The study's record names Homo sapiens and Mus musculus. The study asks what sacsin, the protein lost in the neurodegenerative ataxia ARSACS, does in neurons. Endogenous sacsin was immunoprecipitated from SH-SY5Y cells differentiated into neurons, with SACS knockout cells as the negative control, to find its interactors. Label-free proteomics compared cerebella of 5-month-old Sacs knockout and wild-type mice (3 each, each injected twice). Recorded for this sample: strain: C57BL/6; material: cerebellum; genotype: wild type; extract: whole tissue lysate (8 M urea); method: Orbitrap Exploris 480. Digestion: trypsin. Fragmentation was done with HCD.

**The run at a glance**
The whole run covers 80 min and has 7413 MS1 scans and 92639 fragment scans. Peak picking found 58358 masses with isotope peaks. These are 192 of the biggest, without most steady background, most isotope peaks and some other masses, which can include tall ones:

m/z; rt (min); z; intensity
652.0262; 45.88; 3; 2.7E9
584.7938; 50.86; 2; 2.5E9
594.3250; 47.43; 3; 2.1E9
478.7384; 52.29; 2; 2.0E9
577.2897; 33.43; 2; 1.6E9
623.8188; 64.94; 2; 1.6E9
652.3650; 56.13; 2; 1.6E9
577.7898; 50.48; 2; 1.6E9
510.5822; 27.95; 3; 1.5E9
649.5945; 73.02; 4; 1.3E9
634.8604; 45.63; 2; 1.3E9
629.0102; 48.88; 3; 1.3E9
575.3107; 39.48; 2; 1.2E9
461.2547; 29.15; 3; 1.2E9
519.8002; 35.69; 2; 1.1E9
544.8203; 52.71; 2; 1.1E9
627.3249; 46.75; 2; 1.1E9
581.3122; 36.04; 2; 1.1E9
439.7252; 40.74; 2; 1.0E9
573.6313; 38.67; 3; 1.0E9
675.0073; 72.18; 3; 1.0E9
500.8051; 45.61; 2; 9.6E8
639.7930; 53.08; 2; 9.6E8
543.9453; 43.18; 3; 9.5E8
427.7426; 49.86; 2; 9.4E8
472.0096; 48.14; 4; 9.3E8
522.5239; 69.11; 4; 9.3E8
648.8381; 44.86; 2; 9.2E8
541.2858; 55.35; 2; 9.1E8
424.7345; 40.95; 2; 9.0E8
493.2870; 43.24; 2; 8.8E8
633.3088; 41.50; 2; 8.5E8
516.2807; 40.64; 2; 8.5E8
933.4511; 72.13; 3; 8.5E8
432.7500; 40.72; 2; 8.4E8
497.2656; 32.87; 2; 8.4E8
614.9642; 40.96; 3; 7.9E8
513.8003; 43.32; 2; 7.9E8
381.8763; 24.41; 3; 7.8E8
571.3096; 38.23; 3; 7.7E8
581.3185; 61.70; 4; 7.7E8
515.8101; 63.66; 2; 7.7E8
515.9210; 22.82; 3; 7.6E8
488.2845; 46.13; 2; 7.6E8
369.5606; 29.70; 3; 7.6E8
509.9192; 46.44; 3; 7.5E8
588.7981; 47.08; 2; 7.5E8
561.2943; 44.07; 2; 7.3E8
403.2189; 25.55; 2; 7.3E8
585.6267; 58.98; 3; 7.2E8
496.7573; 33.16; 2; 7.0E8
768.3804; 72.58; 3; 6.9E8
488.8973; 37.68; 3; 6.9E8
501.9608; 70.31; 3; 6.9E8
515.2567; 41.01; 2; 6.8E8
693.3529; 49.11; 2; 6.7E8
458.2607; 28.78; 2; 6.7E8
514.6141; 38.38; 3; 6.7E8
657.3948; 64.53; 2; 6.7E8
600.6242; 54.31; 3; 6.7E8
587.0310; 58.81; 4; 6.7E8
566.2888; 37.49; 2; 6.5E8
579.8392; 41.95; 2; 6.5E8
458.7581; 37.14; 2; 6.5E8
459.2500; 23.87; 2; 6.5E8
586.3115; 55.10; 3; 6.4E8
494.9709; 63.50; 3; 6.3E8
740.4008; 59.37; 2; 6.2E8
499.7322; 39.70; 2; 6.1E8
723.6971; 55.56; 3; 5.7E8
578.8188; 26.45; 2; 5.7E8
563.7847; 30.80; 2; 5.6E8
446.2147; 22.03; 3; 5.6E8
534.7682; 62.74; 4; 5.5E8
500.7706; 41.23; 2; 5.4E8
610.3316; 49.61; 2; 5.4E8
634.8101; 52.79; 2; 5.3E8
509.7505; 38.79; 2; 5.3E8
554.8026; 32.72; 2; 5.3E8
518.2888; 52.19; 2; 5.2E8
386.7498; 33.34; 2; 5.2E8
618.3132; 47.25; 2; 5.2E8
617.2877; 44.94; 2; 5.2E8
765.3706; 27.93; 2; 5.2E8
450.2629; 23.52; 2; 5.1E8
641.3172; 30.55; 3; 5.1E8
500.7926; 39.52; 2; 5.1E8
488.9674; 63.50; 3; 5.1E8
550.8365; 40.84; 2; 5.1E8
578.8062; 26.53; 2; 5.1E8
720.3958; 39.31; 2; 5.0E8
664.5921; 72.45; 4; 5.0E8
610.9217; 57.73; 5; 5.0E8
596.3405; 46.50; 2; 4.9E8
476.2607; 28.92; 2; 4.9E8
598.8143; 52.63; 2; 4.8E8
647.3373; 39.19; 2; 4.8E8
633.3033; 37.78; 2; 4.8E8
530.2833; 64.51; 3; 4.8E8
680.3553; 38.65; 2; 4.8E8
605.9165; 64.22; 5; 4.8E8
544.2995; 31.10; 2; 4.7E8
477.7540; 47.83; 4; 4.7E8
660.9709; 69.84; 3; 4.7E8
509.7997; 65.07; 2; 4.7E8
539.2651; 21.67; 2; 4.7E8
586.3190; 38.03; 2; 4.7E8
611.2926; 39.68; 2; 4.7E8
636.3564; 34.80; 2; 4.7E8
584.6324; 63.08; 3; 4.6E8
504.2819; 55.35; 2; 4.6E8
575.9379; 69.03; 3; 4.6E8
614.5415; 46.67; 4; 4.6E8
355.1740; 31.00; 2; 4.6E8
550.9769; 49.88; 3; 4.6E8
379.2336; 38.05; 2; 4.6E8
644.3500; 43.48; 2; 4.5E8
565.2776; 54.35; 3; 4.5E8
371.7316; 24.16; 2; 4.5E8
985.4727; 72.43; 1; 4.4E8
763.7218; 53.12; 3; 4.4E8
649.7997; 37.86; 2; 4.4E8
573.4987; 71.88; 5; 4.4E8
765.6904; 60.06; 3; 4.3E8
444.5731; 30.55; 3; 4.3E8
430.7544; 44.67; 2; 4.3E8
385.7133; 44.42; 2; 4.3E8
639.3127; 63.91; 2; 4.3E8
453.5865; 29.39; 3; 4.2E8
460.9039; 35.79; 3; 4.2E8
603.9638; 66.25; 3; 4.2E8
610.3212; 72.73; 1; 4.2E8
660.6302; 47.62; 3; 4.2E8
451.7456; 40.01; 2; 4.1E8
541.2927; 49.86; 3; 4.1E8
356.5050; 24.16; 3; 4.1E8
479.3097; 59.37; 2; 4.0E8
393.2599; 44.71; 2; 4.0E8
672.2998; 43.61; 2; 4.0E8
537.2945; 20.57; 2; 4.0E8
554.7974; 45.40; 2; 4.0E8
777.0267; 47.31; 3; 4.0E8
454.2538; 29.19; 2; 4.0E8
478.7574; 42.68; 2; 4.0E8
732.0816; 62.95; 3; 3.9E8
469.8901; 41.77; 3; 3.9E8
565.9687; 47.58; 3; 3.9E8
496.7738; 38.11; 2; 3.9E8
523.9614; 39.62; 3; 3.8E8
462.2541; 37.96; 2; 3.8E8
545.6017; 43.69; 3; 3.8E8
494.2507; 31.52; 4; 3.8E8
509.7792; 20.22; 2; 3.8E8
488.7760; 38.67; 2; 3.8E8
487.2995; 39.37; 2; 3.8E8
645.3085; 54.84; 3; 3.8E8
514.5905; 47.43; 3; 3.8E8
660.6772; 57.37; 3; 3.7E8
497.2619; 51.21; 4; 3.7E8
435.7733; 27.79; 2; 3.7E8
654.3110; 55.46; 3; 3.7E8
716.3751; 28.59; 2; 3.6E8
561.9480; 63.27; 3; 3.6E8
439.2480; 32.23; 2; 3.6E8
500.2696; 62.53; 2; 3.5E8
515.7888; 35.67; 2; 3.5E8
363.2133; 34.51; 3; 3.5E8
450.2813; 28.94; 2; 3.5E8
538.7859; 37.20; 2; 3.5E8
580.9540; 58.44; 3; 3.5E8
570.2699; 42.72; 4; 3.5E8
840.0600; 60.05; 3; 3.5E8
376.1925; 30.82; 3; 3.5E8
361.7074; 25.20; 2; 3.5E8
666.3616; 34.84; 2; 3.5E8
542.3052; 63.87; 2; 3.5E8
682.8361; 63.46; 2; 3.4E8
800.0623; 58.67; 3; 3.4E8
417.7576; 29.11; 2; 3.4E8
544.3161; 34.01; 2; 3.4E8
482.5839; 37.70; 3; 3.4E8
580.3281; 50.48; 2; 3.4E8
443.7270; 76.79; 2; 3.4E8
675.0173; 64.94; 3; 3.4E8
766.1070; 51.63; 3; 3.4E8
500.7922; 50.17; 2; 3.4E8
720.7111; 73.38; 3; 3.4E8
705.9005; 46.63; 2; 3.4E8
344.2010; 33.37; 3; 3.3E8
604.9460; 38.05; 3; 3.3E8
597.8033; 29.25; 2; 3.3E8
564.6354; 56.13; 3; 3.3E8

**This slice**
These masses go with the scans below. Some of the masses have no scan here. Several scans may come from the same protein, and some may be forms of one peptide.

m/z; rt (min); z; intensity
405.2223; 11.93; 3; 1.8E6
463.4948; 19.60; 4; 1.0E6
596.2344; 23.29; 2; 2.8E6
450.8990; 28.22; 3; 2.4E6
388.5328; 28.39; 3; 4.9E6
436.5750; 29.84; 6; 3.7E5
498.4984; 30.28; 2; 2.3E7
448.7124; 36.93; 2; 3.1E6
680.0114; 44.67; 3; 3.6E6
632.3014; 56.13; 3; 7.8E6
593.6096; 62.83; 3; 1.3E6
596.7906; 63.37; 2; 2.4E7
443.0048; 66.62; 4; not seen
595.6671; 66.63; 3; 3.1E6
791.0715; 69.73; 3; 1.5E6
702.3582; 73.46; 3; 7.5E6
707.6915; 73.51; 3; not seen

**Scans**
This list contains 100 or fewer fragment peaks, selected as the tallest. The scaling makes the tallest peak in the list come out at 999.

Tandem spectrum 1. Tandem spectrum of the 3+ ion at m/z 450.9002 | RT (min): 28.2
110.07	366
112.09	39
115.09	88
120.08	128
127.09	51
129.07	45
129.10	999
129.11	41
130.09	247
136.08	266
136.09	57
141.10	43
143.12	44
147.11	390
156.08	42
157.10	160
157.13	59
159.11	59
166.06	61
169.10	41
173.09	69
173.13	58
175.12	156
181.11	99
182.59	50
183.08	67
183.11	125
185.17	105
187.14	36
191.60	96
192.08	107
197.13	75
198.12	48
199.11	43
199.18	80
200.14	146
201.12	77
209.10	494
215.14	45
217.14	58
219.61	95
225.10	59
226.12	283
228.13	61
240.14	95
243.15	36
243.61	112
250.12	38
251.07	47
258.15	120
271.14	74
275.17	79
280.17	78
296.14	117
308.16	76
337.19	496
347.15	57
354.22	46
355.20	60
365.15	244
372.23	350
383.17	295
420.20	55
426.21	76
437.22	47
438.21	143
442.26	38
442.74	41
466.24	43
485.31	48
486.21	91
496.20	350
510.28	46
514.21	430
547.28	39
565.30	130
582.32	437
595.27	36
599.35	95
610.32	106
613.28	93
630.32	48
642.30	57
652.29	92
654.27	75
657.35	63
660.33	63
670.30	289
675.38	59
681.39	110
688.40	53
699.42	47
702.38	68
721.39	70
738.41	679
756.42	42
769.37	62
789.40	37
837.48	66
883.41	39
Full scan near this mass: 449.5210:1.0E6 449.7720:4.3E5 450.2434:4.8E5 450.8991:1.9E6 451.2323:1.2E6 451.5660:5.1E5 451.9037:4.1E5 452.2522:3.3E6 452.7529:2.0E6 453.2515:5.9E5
Candidate: unassigned

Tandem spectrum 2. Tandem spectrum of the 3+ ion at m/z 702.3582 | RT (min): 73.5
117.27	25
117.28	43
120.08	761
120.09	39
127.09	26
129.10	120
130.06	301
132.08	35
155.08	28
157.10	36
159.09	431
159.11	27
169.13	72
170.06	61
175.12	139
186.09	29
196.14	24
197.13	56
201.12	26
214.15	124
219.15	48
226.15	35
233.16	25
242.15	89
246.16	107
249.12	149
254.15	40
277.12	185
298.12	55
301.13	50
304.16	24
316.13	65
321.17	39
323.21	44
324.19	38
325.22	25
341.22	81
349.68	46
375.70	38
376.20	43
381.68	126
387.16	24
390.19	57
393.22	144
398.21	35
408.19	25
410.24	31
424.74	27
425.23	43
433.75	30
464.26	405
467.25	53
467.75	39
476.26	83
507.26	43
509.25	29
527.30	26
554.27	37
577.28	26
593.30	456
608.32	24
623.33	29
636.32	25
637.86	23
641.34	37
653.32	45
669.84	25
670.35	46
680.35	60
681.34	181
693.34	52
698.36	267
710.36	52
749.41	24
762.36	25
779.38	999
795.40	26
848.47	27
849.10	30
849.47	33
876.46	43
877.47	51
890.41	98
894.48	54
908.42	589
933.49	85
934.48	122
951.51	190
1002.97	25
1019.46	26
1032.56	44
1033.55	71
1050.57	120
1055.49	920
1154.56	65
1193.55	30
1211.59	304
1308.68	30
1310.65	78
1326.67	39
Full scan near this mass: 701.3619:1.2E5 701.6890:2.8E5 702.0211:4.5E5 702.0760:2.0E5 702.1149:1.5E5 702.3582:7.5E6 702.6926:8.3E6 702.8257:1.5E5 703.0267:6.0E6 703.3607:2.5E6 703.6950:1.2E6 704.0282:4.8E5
Candidate: QIVWNGPVGVFEWEAFAR (99%)
Peak identities:
mz,ion
175.12,y1
246.16,y2
393.22,y3
464.26,y4
593.30,y5
779.38,y6
390.19,y6++
908.42,y7
1055.49,y8
1154.56,y9
1211.59,y10
1310.65,y11
242.15,b2
341.22,b3
527.30,b4
641.34,b5
698.36,b6
795.40,b7
894.48,b8
951.51,b9
1050.57,b10
1326.67,b12
376.20,y3-NH3
762.36,y6-NH3
381.68,y6-NH3++
890.41,y7-H2O
323.21,b3-H2O
324.19,b3-NH3
623.33,b5-H2O
680.35,b6-H2O
681.34,b6-NH3
876.46,b8-H2O
933.49,b9-H2O
934.48,b9-NH3
1032.56,b10-H2O
1033.55,b10-NH3
1308.68,b12-H2O
214.15,a2
127.09,int(GP-CO)
129.10,int(VG-CO)
155.08,int(GP)
157.10,int(VG)
169.13,int(PV-CO)
197.13,int(PV)
249.12,int(FE-CO)
254.15,int(GPV)
277.12,int(FE)
298.12,int(EW-H2O)
301.13,int(WN)
304.16,int(GVF)
316.13,int(EW)
387.16,int(WEA)
120.08,imm. F
159.09,imm. W

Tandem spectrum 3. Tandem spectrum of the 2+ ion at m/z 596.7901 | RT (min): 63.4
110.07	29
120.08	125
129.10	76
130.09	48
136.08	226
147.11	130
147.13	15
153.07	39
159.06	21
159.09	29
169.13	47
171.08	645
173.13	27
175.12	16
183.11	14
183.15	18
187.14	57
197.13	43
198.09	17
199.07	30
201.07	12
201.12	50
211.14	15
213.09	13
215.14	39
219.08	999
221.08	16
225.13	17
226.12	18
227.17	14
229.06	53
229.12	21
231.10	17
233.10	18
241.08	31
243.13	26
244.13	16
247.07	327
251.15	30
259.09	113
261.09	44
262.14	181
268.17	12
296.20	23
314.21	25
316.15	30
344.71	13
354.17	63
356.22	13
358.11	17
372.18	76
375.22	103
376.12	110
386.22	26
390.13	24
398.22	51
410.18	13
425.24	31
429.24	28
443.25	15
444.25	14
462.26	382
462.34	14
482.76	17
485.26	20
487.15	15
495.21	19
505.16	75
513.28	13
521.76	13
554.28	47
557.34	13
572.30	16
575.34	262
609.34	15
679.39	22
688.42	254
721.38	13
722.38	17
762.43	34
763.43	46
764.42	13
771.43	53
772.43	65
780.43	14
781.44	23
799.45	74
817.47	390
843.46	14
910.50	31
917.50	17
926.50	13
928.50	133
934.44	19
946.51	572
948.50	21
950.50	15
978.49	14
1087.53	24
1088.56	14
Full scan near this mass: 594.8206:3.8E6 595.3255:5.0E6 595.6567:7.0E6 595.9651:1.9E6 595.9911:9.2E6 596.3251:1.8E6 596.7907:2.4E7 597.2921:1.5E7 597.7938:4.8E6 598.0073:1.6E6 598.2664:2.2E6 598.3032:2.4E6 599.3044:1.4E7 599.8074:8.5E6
Candidate: DMEELLSLDK (99%)
Peak identities:
mz,ion
147.11,y1
262.14,y2
375.22,y3
462.26,y4
575.34,y5
688.42,y6
344.71,y6++
817.47,y7
946.51,y8
247.07,b2
376.12,b3
505.16,b4
129.10,y1-H2O
130.09,y1-NH3
244.13,y2-H2O
444.25,y4-H2O
799.45,y7-H2O
928.50,y8-H2O
229.06,b2-H2O
358.11,b3-H2O
487.15,b4-H2O
219.08,a2
173.13,int(LS-CO)
183.11,int(LS-H2O)
201.12,int(LS)
215.14,int(EL-CO)
225.13,int(EL-H2O)
227.17,int(LL)
229.12,int(LD)
231.10,int(EE-CO)
233.10,int(ME-CO)
241.08,int(EE-H2O)
243.13,int(EL)
259.09,int(EE)
261.09,int(ME)
296.20,int(LLS-H2O)
314.21,int(LLS)
316.15,int(SLD)
354.17,int(EEL-H2O)
356.22,int(ELL)
372.18,int(EEL)
390.13,int(MEE)
429.24,int(LSLD)
443.25,int(ELLS)
485.26,int(EELL)

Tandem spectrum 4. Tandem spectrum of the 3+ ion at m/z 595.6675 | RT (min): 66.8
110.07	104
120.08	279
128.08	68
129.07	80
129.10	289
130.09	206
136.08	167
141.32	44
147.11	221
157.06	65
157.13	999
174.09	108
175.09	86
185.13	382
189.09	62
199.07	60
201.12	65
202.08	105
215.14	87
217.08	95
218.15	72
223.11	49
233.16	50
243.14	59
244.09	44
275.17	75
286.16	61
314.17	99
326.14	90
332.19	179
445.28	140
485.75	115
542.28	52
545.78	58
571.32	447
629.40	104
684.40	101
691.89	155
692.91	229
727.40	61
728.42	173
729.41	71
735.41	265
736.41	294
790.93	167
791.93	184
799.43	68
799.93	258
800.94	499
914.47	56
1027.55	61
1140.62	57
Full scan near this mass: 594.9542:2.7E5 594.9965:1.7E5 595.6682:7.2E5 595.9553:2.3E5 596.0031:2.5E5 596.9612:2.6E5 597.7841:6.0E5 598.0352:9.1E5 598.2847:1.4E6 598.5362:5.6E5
Candidate: ALESP(ox)ERPFLAILGGAK (35%); ALESPERP(ox)FLAILGGAK (35%)
Peak identities for the leading candidate:
mz,ion
147.11,y1
218.15,y2
275.17,y3
332.19,y4
445.28,y5
629.40,y7
692.91,y13++
736.41,y14++
800.94,y15++
185.13,b2
314.17,b3
727.40,b13++
129.10,y1-H2O
130.09,y1-NH3
201.12,y2-NH3
791.93,y15-H2O++
157.13,a2
129.07,int(GA)
189.09,int(ES-CO)
199.07,int(ES-H2O)
215.14,int(LE-CO)
217.08,int(ES)
243.14,int(LE)
120.08,imm. F

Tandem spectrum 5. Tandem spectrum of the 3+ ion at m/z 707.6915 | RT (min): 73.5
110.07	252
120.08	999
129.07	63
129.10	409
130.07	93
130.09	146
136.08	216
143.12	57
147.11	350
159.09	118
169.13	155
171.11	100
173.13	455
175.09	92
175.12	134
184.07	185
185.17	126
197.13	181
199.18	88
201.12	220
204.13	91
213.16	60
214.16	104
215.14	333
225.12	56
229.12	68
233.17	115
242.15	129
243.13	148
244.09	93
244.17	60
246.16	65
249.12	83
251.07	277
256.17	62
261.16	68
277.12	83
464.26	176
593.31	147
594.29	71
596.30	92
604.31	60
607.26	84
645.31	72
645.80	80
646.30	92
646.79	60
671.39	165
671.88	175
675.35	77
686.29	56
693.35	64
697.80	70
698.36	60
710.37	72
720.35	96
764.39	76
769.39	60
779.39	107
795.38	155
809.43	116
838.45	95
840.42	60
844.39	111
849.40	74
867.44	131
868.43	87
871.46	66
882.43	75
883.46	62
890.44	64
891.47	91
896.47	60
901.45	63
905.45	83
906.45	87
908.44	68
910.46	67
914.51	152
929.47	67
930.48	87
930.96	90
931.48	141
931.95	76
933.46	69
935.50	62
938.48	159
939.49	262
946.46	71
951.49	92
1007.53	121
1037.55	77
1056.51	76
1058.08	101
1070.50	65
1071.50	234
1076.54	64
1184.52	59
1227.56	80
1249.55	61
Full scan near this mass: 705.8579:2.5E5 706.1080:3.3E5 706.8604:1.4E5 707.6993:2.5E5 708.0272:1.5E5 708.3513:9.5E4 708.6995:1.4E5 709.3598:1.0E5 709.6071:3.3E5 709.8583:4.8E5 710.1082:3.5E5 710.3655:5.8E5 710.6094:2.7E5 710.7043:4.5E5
Relative to scan 2, this peptide measures about 16.00 Da heavier. Shared peaks include that scan's b2, b6, b9, y1, y2, y4 and y5. Moved by the same mass: that scan's y6 to 795.38, y8 to 1071.50.
Candidate: QIVWNGPVGVFEW(ox)EAFAR (70%)
Peak identities:
mz,ion
175.12,y1
246.16,y2
464.26,y4
593.31,y5
795.38,y6
1071.50,y8
1227.56,y10
242.15,b2
698.36,b6
951.49,b9
882.43,y15-NH3++
931.95,y16-NH3++
225.12,b2-NH3
214.16,a2
256.17,int(VGV)
120.08,imm. F
159.09,imm. W

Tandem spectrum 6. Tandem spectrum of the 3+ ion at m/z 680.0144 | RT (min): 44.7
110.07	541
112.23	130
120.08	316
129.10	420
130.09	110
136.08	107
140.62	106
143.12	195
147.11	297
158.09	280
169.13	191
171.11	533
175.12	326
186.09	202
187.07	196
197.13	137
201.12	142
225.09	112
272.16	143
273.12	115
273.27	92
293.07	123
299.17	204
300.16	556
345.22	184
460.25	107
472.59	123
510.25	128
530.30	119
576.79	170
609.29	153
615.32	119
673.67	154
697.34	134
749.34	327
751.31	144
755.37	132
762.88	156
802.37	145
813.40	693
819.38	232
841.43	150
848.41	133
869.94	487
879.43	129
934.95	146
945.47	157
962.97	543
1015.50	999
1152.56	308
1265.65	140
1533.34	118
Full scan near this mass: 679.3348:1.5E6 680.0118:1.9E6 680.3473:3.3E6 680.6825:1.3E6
Candidate: LGELTMQLHPVSDSSPAGAK (99%)
Peak identities:
mz,ion
147.11,y1
530.30,y6
819.38,y9
1015.50,y11
1152.56,y12
576.79,y12++
1265.65,y13
762.88,y15++
813.40,y16++
869.94,y17++
962.97,y19++
171.11,b2
300.16,b3
129.10,y1-H2O
130.09,y1-NH3
201.12,y2-NH3
755.37,b7-H2O
143.12,a2
272.16,a3
169.13,int(PV-CO)
187.07,int(GE)
197.13,int(PV)
510.25,int(MQLH)
110.07,imm. H

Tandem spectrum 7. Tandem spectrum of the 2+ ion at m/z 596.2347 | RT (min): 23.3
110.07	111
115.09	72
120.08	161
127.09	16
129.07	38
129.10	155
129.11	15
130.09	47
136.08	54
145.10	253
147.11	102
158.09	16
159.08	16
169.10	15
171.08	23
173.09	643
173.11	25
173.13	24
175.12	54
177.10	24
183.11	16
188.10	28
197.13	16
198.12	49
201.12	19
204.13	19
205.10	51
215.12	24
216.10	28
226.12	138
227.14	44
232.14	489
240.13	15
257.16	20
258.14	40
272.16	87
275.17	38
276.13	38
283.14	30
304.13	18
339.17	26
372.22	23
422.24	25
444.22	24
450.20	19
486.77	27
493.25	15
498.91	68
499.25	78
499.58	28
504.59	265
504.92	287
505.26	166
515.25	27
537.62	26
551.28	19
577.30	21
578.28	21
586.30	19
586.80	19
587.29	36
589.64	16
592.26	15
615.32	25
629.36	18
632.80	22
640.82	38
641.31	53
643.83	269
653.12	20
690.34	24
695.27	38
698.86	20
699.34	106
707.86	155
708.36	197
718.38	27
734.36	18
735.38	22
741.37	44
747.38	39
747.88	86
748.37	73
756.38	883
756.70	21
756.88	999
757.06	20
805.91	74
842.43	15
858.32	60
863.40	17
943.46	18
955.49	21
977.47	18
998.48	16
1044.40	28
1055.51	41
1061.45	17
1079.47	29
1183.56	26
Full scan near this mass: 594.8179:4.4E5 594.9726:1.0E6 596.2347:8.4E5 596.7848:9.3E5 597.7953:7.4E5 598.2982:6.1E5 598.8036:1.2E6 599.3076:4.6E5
Candidate: FGEYCSGEDGK (85%)
Peak identities:
mz,ion
147.11,y1
204.13,y2
592.26,y6
695.27,y7
858.32,y8
1044.40,y10
205.10,b2
129.10,y1-H2O
130.09,y1-NH3
177.10,a2
120.08,imm. F
136.08,imm. Y

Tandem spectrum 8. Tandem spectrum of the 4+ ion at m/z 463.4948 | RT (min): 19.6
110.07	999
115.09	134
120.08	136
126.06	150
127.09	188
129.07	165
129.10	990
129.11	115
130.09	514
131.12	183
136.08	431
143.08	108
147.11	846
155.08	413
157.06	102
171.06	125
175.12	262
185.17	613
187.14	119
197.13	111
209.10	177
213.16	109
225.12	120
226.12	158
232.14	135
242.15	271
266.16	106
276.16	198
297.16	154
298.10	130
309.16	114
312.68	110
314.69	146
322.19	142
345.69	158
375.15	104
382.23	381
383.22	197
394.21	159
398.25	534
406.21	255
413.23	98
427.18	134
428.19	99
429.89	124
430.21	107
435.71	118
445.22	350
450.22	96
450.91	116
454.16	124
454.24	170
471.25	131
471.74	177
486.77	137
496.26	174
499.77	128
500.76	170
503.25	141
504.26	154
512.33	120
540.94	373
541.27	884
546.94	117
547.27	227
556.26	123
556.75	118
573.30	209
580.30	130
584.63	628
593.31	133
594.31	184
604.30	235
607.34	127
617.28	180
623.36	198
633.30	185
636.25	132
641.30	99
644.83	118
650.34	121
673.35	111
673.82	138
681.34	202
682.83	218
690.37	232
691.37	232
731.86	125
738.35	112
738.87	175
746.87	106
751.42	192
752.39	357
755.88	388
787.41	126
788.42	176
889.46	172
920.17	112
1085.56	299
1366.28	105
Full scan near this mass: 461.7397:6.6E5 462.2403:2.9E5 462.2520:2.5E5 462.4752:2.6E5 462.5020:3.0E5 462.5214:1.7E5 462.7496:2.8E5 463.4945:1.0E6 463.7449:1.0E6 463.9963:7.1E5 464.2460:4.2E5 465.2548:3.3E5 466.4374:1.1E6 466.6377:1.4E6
Candidate: VLQC(cam)HKPVHAEYLEK (99%)
Peak identities:
mz,ion
147.11,y1
276.16,y2
681.34,y5
752.39,y6
445.22,y7++
1085.56,y9
607.34,y10++
450.91,y11+++
755.88,y12++
504.26,y12+++
546.94,y13+++
584.63,y14+++
213.16,b2
650.34,b11++
731.86,b12++
788.42,b13++
129.10,y1-H2O
130.09,y1-NH3
746.87,y12-H2O++
185.17,a2
110.07,imm. H
136.08,imm. Y
547.27,y13+++ 13C

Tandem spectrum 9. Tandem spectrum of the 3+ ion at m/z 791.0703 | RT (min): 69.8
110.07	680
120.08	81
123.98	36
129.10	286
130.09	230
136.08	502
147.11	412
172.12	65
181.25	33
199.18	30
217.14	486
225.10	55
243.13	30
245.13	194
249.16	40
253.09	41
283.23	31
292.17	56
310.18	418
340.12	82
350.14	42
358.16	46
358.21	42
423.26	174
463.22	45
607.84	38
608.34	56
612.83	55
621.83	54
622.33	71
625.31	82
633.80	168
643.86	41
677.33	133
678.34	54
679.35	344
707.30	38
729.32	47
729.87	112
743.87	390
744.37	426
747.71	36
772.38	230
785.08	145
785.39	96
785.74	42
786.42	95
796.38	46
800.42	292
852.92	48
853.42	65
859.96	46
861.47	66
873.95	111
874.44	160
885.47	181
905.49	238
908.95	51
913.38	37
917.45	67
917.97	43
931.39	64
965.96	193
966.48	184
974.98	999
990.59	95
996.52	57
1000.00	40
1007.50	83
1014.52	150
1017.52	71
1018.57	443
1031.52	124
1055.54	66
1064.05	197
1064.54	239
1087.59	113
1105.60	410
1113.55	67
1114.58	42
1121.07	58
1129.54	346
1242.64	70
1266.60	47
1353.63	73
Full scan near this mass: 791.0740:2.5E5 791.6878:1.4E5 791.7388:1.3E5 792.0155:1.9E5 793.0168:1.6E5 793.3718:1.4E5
Candidate: MIIYRDLISHDELFSDIYK (99%)
Peak identities:
mz,ion
147.11,y1
310.18,y2
423.26,y3
625.31,y5
772.38,y6
885.47,y7
1014.52,y8
1129.54,y9
1266.60,y10
633.80,y10++
1353.63,y11
677.33,y11++
1007.50,y16++
1064.05,y17++
245.13,b2
358.21,b3
905.49,b7
1018.57,b8
1105.60,b9
621.83,b10++
679.35,b11++
743.87,b12++
800.42,b13++
873.95,b14++
917.45,b15++
974.98,b16++
1031.52,b17++
129.10,y1-H2O
130.09,y1-NH3
292.17,y2-H2O
996.52,y8-H2O
1055.54,y17-NH3++
1087.59,b9-H2O
612.83,b10-H2O++
908.95,b15-NH3++
965.96,b16-H2O++
217.14,a2
785.08,precursor-H2O+++
785.39,precursor-NH3+++
225.10,int(SH)
243.13,int(EL)
253.09,int(HD)
340.12,int(SHD)
350.14,int(FSD)
358.16,int(DEL)
463.22,int(LFSD)
110.07,imm. H
120.08,imm. F
136.08,imm. Y
622.33,b10++ 13C
744.37,b12++ 13C

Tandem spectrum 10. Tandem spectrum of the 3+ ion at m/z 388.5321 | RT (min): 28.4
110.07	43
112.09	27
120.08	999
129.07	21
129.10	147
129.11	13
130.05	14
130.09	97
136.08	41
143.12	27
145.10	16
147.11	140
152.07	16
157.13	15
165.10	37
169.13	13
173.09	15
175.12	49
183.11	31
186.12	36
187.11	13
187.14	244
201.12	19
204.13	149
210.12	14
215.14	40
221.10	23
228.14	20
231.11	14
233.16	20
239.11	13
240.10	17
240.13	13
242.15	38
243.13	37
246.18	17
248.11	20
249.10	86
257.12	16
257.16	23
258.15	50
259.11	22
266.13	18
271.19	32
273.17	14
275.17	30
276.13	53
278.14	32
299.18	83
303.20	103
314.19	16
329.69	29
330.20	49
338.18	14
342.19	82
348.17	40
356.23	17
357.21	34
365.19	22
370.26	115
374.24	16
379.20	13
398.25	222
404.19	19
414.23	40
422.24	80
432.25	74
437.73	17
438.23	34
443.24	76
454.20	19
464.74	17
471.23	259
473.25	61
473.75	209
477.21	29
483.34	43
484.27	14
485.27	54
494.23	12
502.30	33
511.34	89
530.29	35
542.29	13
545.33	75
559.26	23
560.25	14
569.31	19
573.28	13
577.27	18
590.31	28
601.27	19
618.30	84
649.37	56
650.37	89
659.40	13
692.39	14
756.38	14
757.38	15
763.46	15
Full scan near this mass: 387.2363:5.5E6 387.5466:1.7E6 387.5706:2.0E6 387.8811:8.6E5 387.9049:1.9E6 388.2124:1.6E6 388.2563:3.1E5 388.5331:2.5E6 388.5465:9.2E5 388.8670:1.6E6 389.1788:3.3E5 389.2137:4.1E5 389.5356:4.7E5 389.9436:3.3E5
Candidate: QHVETFFQK (99%)
Peak identities:
mz,ion
147.11,y1
275.17,y2
422.24,y3
569.31,y4
266.13,b2
365.19,b3
494.23,b4
129.10,y1-H2O
130.09,y1-NH3
257.16,y2-H2O
258.15,y2-NH3
248.11,b2-H2O
249.10,b2-NH3
348.17,b3-NH3
477.21,b4-NH3
577.27,b5-H2O
110.07,imm. H
120.08,imm. F
Probable second peptide in the scan: RAAVLFQQVK [z=3] - y2 246.18, b3 299.18, b4 398.25, y4 502.30, b5 511.34, y5 649.37

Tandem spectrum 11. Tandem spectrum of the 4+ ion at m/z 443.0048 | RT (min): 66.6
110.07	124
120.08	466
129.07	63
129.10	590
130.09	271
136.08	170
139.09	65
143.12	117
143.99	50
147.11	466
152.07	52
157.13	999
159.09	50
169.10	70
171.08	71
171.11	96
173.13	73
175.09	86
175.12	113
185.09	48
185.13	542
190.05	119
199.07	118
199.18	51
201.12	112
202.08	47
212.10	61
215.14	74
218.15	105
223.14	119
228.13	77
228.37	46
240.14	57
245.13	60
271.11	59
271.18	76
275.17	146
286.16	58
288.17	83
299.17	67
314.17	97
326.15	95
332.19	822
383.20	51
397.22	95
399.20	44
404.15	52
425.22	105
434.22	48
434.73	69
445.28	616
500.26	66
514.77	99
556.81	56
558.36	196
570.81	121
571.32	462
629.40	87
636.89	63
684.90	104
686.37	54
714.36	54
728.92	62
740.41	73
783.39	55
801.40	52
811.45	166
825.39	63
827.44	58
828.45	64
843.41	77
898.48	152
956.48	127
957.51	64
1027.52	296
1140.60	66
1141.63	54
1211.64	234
Candidate: ALESPERPFLAILGGAK (99%)
Peak identities:
mz,ion
147.11,y1
218.15,y2
275.17,y3
332.19,y4
445.28,y5
223.14,y5++
558.36,y6
629.40,y7
684.90,y13++
185.13,b2
314.17,b3
783.39,b7
1027.52,b9
1140.60,b10
570.81,b10++
1211.64,b11
129.10,y1-H2O
130.09,y1-NH3
201.12,y2-NH3
383.20,b7-H2O++
157.13,a2
129.07,int(GA)
143.12,int(LG-CO)
171.11,int(LG)
185.09,int(SP)
228.13,int(LGG)
245.13,int(PF)
299.17,int(LGGA)
740.41,int(PERPFL)
120.08,imm. F

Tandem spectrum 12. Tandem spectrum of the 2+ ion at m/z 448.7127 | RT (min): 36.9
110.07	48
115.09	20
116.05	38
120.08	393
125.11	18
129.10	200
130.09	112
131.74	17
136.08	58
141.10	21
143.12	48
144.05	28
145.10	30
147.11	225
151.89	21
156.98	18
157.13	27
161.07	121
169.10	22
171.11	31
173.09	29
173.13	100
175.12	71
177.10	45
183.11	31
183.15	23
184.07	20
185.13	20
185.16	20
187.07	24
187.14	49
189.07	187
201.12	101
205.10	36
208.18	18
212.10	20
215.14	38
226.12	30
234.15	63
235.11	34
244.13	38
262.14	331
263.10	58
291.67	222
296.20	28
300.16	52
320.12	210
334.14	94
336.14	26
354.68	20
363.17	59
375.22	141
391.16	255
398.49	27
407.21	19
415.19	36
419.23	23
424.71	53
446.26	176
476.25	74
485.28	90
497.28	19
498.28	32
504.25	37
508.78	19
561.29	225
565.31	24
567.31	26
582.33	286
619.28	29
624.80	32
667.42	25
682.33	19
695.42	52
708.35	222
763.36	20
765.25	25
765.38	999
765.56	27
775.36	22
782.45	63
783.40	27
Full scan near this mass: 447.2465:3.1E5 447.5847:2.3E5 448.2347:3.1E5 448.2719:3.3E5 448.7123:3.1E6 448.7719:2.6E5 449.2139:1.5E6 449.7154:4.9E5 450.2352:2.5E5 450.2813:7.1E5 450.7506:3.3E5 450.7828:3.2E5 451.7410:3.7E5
Candidate: MGFDAIDK (99%)
Peak identities:
mz,ion
147.11,y1
262.14,y2
375.22,y3
446.26,y4
561.29,y5
708.35,y6
354.68,y6++
765.38,y7
189.07,b2
336.14,b3
129.10,y1-H2O
130.09,y1-NH3
244.13,y2-H2O
161.07,a2
157.13,int(AI-CO)
185.13,int(AI)
187.07,int(DA)
235.11,int(FD-CO)
263.10,int(FD)
300.16,int(DAI)
320.12,int(GFD)
334.14,int(FDA)
391.16,int(GFDA)
120.08,imm. F

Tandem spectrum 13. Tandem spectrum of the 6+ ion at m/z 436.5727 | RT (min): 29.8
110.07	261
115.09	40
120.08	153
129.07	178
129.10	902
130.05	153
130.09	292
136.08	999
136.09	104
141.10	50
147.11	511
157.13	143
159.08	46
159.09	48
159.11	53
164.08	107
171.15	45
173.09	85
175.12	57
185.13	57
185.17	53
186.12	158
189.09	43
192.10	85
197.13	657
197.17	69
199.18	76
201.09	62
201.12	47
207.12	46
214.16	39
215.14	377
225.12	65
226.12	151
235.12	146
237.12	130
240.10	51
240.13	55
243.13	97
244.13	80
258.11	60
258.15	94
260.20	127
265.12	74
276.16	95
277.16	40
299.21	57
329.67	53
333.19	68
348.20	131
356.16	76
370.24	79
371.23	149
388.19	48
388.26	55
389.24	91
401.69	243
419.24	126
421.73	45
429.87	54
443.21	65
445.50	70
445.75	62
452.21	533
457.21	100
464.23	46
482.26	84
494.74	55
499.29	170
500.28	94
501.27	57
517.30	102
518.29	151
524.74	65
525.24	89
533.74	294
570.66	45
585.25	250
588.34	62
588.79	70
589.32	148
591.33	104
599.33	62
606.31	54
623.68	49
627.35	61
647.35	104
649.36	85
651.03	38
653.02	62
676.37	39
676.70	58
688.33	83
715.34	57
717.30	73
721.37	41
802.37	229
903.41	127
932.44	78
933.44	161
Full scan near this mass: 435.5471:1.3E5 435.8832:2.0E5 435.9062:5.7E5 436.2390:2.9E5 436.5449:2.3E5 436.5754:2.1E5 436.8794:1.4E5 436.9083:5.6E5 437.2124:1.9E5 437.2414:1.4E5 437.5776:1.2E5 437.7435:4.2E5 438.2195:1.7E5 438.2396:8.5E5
Candidate: GKLEEQKPERVKPFMTGAAEQIK (90%)
Peak identities:
mz,ion
147.11,y1
260.20,y2
388.26,y3
517.30,y4
588.34,y5
186.12,b2
299.21,b3
676.37,b18+++
129.10,y1-H2O
130.09,y1-NH3
370.24,y3-H2O
371.23,y3-NH3
499.29,y4-H2O
500.28,y4-NH3
141.10,b3-H2O++
589.32,b10-H2O++
120.08,imm. F
676.70,b18+++ 13C

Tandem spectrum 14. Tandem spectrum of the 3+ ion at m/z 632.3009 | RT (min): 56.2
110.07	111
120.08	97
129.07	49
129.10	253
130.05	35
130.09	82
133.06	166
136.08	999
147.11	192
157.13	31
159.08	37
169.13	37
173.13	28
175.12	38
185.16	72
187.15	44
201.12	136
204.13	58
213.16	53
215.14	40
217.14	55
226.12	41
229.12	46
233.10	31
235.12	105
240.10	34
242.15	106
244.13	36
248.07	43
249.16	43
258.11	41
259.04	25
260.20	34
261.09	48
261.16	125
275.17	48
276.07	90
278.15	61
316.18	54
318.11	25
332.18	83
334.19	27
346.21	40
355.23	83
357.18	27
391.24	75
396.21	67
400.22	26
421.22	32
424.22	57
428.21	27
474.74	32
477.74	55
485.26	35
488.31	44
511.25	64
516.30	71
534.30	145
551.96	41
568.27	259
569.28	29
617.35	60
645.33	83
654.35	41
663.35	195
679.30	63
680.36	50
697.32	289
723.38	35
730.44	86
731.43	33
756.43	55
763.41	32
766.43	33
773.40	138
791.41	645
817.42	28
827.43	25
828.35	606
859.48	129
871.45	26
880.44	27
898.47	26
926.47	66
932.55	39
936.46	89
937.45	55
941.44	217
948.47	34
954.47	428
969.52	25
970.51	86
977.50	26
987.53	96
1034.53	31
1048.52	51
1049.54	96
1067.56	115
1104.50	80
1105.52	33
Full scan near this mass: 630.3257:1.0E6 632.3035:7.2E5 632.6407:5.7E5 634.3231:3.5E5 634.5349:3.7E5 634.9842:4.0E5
Candidate: HPVSLEQYLMEGSYNK (90%)
Peak identities:
mz,ion
147.11,y1
261.16,y2
424.22,y3
511.25,y4
568.27,y5
697.32,y6
828.35,y7
941.44,y8
1104.50,y9
235.12,b2
334.19,b3
421.22,b4
534.30,b5
663.35,b6
332.18,b6++
791.41,b7
396.21,b7++
954.47,b8
477.74,b8++
1067.56,b9
129.10,y1-H2O
130.09,y1-NH3
244.13,y2-NH3
679.30,y6-H2O
316.18,b3-H2O
516.30,b5-H2O
645.33,b6-H2O
773.40,b7-H2O
936.46,b8-H2O
937.45,b8-NH3
1049.54,b9-H2O
763.41,a7
926.47,a8
173.13,int(SL-CO)
201.12,int(SL)
233.10,int(ME-CO)
240.10,int(EQ-H2O)
258.11,int(EQ)
261.09,int(ME)
318.11,int(MEG)
654.35,int(PVSLEQ)
110.07,imm. H
136.08,imm. Y

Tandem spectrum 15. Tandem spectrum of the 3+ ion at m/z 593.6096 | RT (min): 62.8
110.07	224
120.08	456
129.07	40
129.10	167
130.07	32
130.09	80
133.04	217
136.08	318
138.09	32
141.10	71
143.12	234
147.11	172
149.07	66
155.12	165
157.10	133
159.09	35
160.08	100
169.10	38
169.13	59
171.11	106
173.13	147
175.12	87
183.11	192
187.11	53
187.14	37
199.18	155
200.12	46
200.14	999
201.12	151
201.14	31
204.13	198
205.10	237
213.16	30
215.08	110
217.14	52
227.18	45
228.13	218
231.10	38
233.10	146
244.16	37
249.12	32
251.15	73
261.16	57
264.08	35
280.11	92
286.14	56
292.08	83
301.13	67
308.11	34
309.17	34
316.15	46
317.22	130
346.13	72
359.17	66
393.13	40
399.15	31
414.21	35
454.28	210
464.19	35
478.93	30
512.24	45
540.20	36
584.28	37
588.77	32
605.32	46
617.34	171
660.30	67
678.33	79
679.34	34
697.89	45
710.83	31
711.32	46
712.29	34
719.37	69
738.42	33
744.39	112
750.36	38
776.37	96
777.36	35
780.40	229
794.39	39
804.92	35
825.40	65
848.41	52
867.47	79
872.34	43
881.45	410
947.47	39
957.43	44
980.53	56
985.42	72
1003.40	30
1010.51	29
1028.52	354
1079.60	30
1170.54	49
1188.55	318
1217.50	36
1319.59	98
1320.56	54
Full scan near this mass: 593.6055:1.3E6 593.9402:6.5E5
Candidate: NLMTMC(cam)FTYYHLGK (45%); NLMTMC(cam)FTYYHIGK (45%)
Peak identities for the leading candidate:
mz,ion
147.11,y1
204.13,y2
317.22,y3
454.28,y4
617.34,y5
309.17,y5++
780.40,y6
881.45,y7
1028.52,y8
1188.55,y9
1319.59,y10
660.30,y10++
228.13,b2
359.17,b3
129.10,y1-H2O
130.09,y1-NH3
187.11,y2-NH3
1010.51,y8-H2O
1170.54,y9-H2O
200.14,a2
143.12,int(LG-CO)
171.11,int(LG)
205.10,int(MT-CO)
215.08,int(MT-H2O)
233.10,int(MT)
249.12,int(FT)
251.15,int(HL)
264.08,int(MC(cam)-CO)
280.11,int(C(cam)F-CO)
292.08,int(MC(cam))
301.13,int(YH)
308.11,int(C(cam)F)
393.13,int(TMC(cam))
414.21,int(YHL)
464.19,int(YYH)
110.07,imm. H
120.08,imm. F
133.04,imm. C(cam)
136.08,imm. Y

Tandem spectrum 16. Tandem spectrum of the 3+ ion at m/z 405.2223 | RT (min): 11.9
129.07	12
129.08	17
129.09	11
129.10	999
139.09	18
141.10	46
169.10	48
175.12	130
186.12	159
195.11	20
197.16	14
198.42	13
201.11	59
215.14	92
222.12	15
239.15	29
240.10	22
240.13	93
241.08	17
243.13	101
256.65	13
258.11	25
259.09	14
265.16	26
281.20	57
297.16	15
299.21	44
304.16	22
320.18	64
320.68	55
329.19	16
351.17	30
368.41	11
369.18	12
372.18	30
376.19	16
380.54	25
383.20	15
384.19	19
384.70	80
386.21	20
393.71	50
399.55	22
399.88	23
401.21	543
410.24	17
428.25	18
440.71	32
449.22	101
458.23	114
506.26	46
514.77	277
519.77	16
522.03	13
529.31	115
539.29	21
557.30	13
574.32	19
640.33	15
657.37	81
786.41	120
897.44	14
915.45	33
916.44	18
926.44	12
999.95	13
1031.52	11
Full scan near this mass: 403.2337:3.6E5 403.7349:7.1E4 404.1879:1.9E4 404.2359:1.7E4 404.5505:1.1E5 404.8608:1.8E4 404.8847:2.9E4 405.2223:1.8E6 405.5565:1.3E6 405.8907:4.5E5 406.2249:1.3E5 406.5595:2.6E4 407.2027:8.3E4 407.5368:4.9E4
Candidate: GKLEEQKPER (99%)
Peak identities:
mz,ion
175.12,y1
304.16,y2
401.21,y3
201.11,y3++
529.31,y4
265.16,y4++
657.37,y5
329.19,y5++
786.41,y6
393.71,y6++
915.45,y7
458.23,y7++
514.77,y8++
386.21,y9+++
186.12,b2
299.21,b3
428.25,b4
557.30,b5
383.20,y3-H2O
384.19,y3-NH3
256.65,y4-NH3++
640.33,y5-NH3
320.18,y5-H2O++
320.68,y5-NH3++
384.70,y6-H2O++
897.44,y7-H2O
449.22,y7-H2O++
506.26,y8-NH3++
169.10,b2-NH3
281.20,b3-H2O
141.10,b3-H2O++
410.24,b4-H2O
539.29,b5-H2O
399.55,precursor-NH3+++
215.14,int(LE-CO)
241.08,int(EE-H2O)
243.13,int(LE)
258.11,int(EQ)
259.09,int(EE)

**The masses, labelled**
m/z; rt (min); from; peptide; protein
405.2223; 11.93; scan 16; GKLEEQKPER; Tpt1
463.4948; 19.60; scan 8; VLQC(cam)HKPVHAEYLEK; Nudt10 (or a close relative)
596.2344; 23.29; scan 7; FGEYCSGEDGK; Kiaa0513
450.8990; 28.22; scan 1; unassigned; -
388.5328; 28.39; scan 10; QHVETFFQK; Kcnip4
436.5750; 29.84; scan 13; GKLEEQKPERVKPFMTGAAEQIK; Tpt1
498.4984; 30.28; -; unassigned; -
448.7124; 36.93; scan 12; MGFDAIDK; Sugp2
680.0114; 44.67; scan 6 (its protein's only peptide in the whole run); LGELTMQLHPVSDSSPAGAK; Bacc1 (rests on one peptide)
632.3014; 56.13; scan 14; HPVSLEQYLMEGSYNK; Psmd8
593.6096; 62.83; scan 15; NLMTMC(cam)FTYYHLGK (I or L uncertain); Kiaa0513
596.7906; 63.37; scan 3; DMEELLSLDK; Akr1e2
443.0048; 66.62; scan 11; ALESPERPFLAILGGAK; Pgk1
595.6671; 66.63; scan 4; ALESP(ox)ERPFLAILGGAK (only a guess); Pgk1, if the peptide is right
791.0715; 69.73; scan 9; MIIYRDLISHDELFSDIYK; Tpt1
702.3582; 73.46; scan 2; QIVWNGPVGVFEWEAFAR; Pgk1
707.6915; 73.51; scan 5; QIVWNGPVGVFEW(ox)EAFAR (uncertain); Pgk1, if the peptide is right

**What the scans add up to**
- Scans 2 and 11: 2 peptides of Phosphoglycerate kinase 1 (Pgk1, P09411). These scans cover residues 200-216 and 333-350 of its 417 residues. Scans 4 and 5 may belong here too.
- Scans 7 and 15: 2 peptides of Uncharacterized protein KIAA0513 (Kiaa0513, Q8R0A7). These scans cover residues 121-131 and 180-193 of its 407 residues.
- Scans 9, 13 and 16: 3 peptides of Translationally-controlled tumor protein (Tpt1, P63028). These scans cover residues 1-19 and 101-123 of its 172 residues.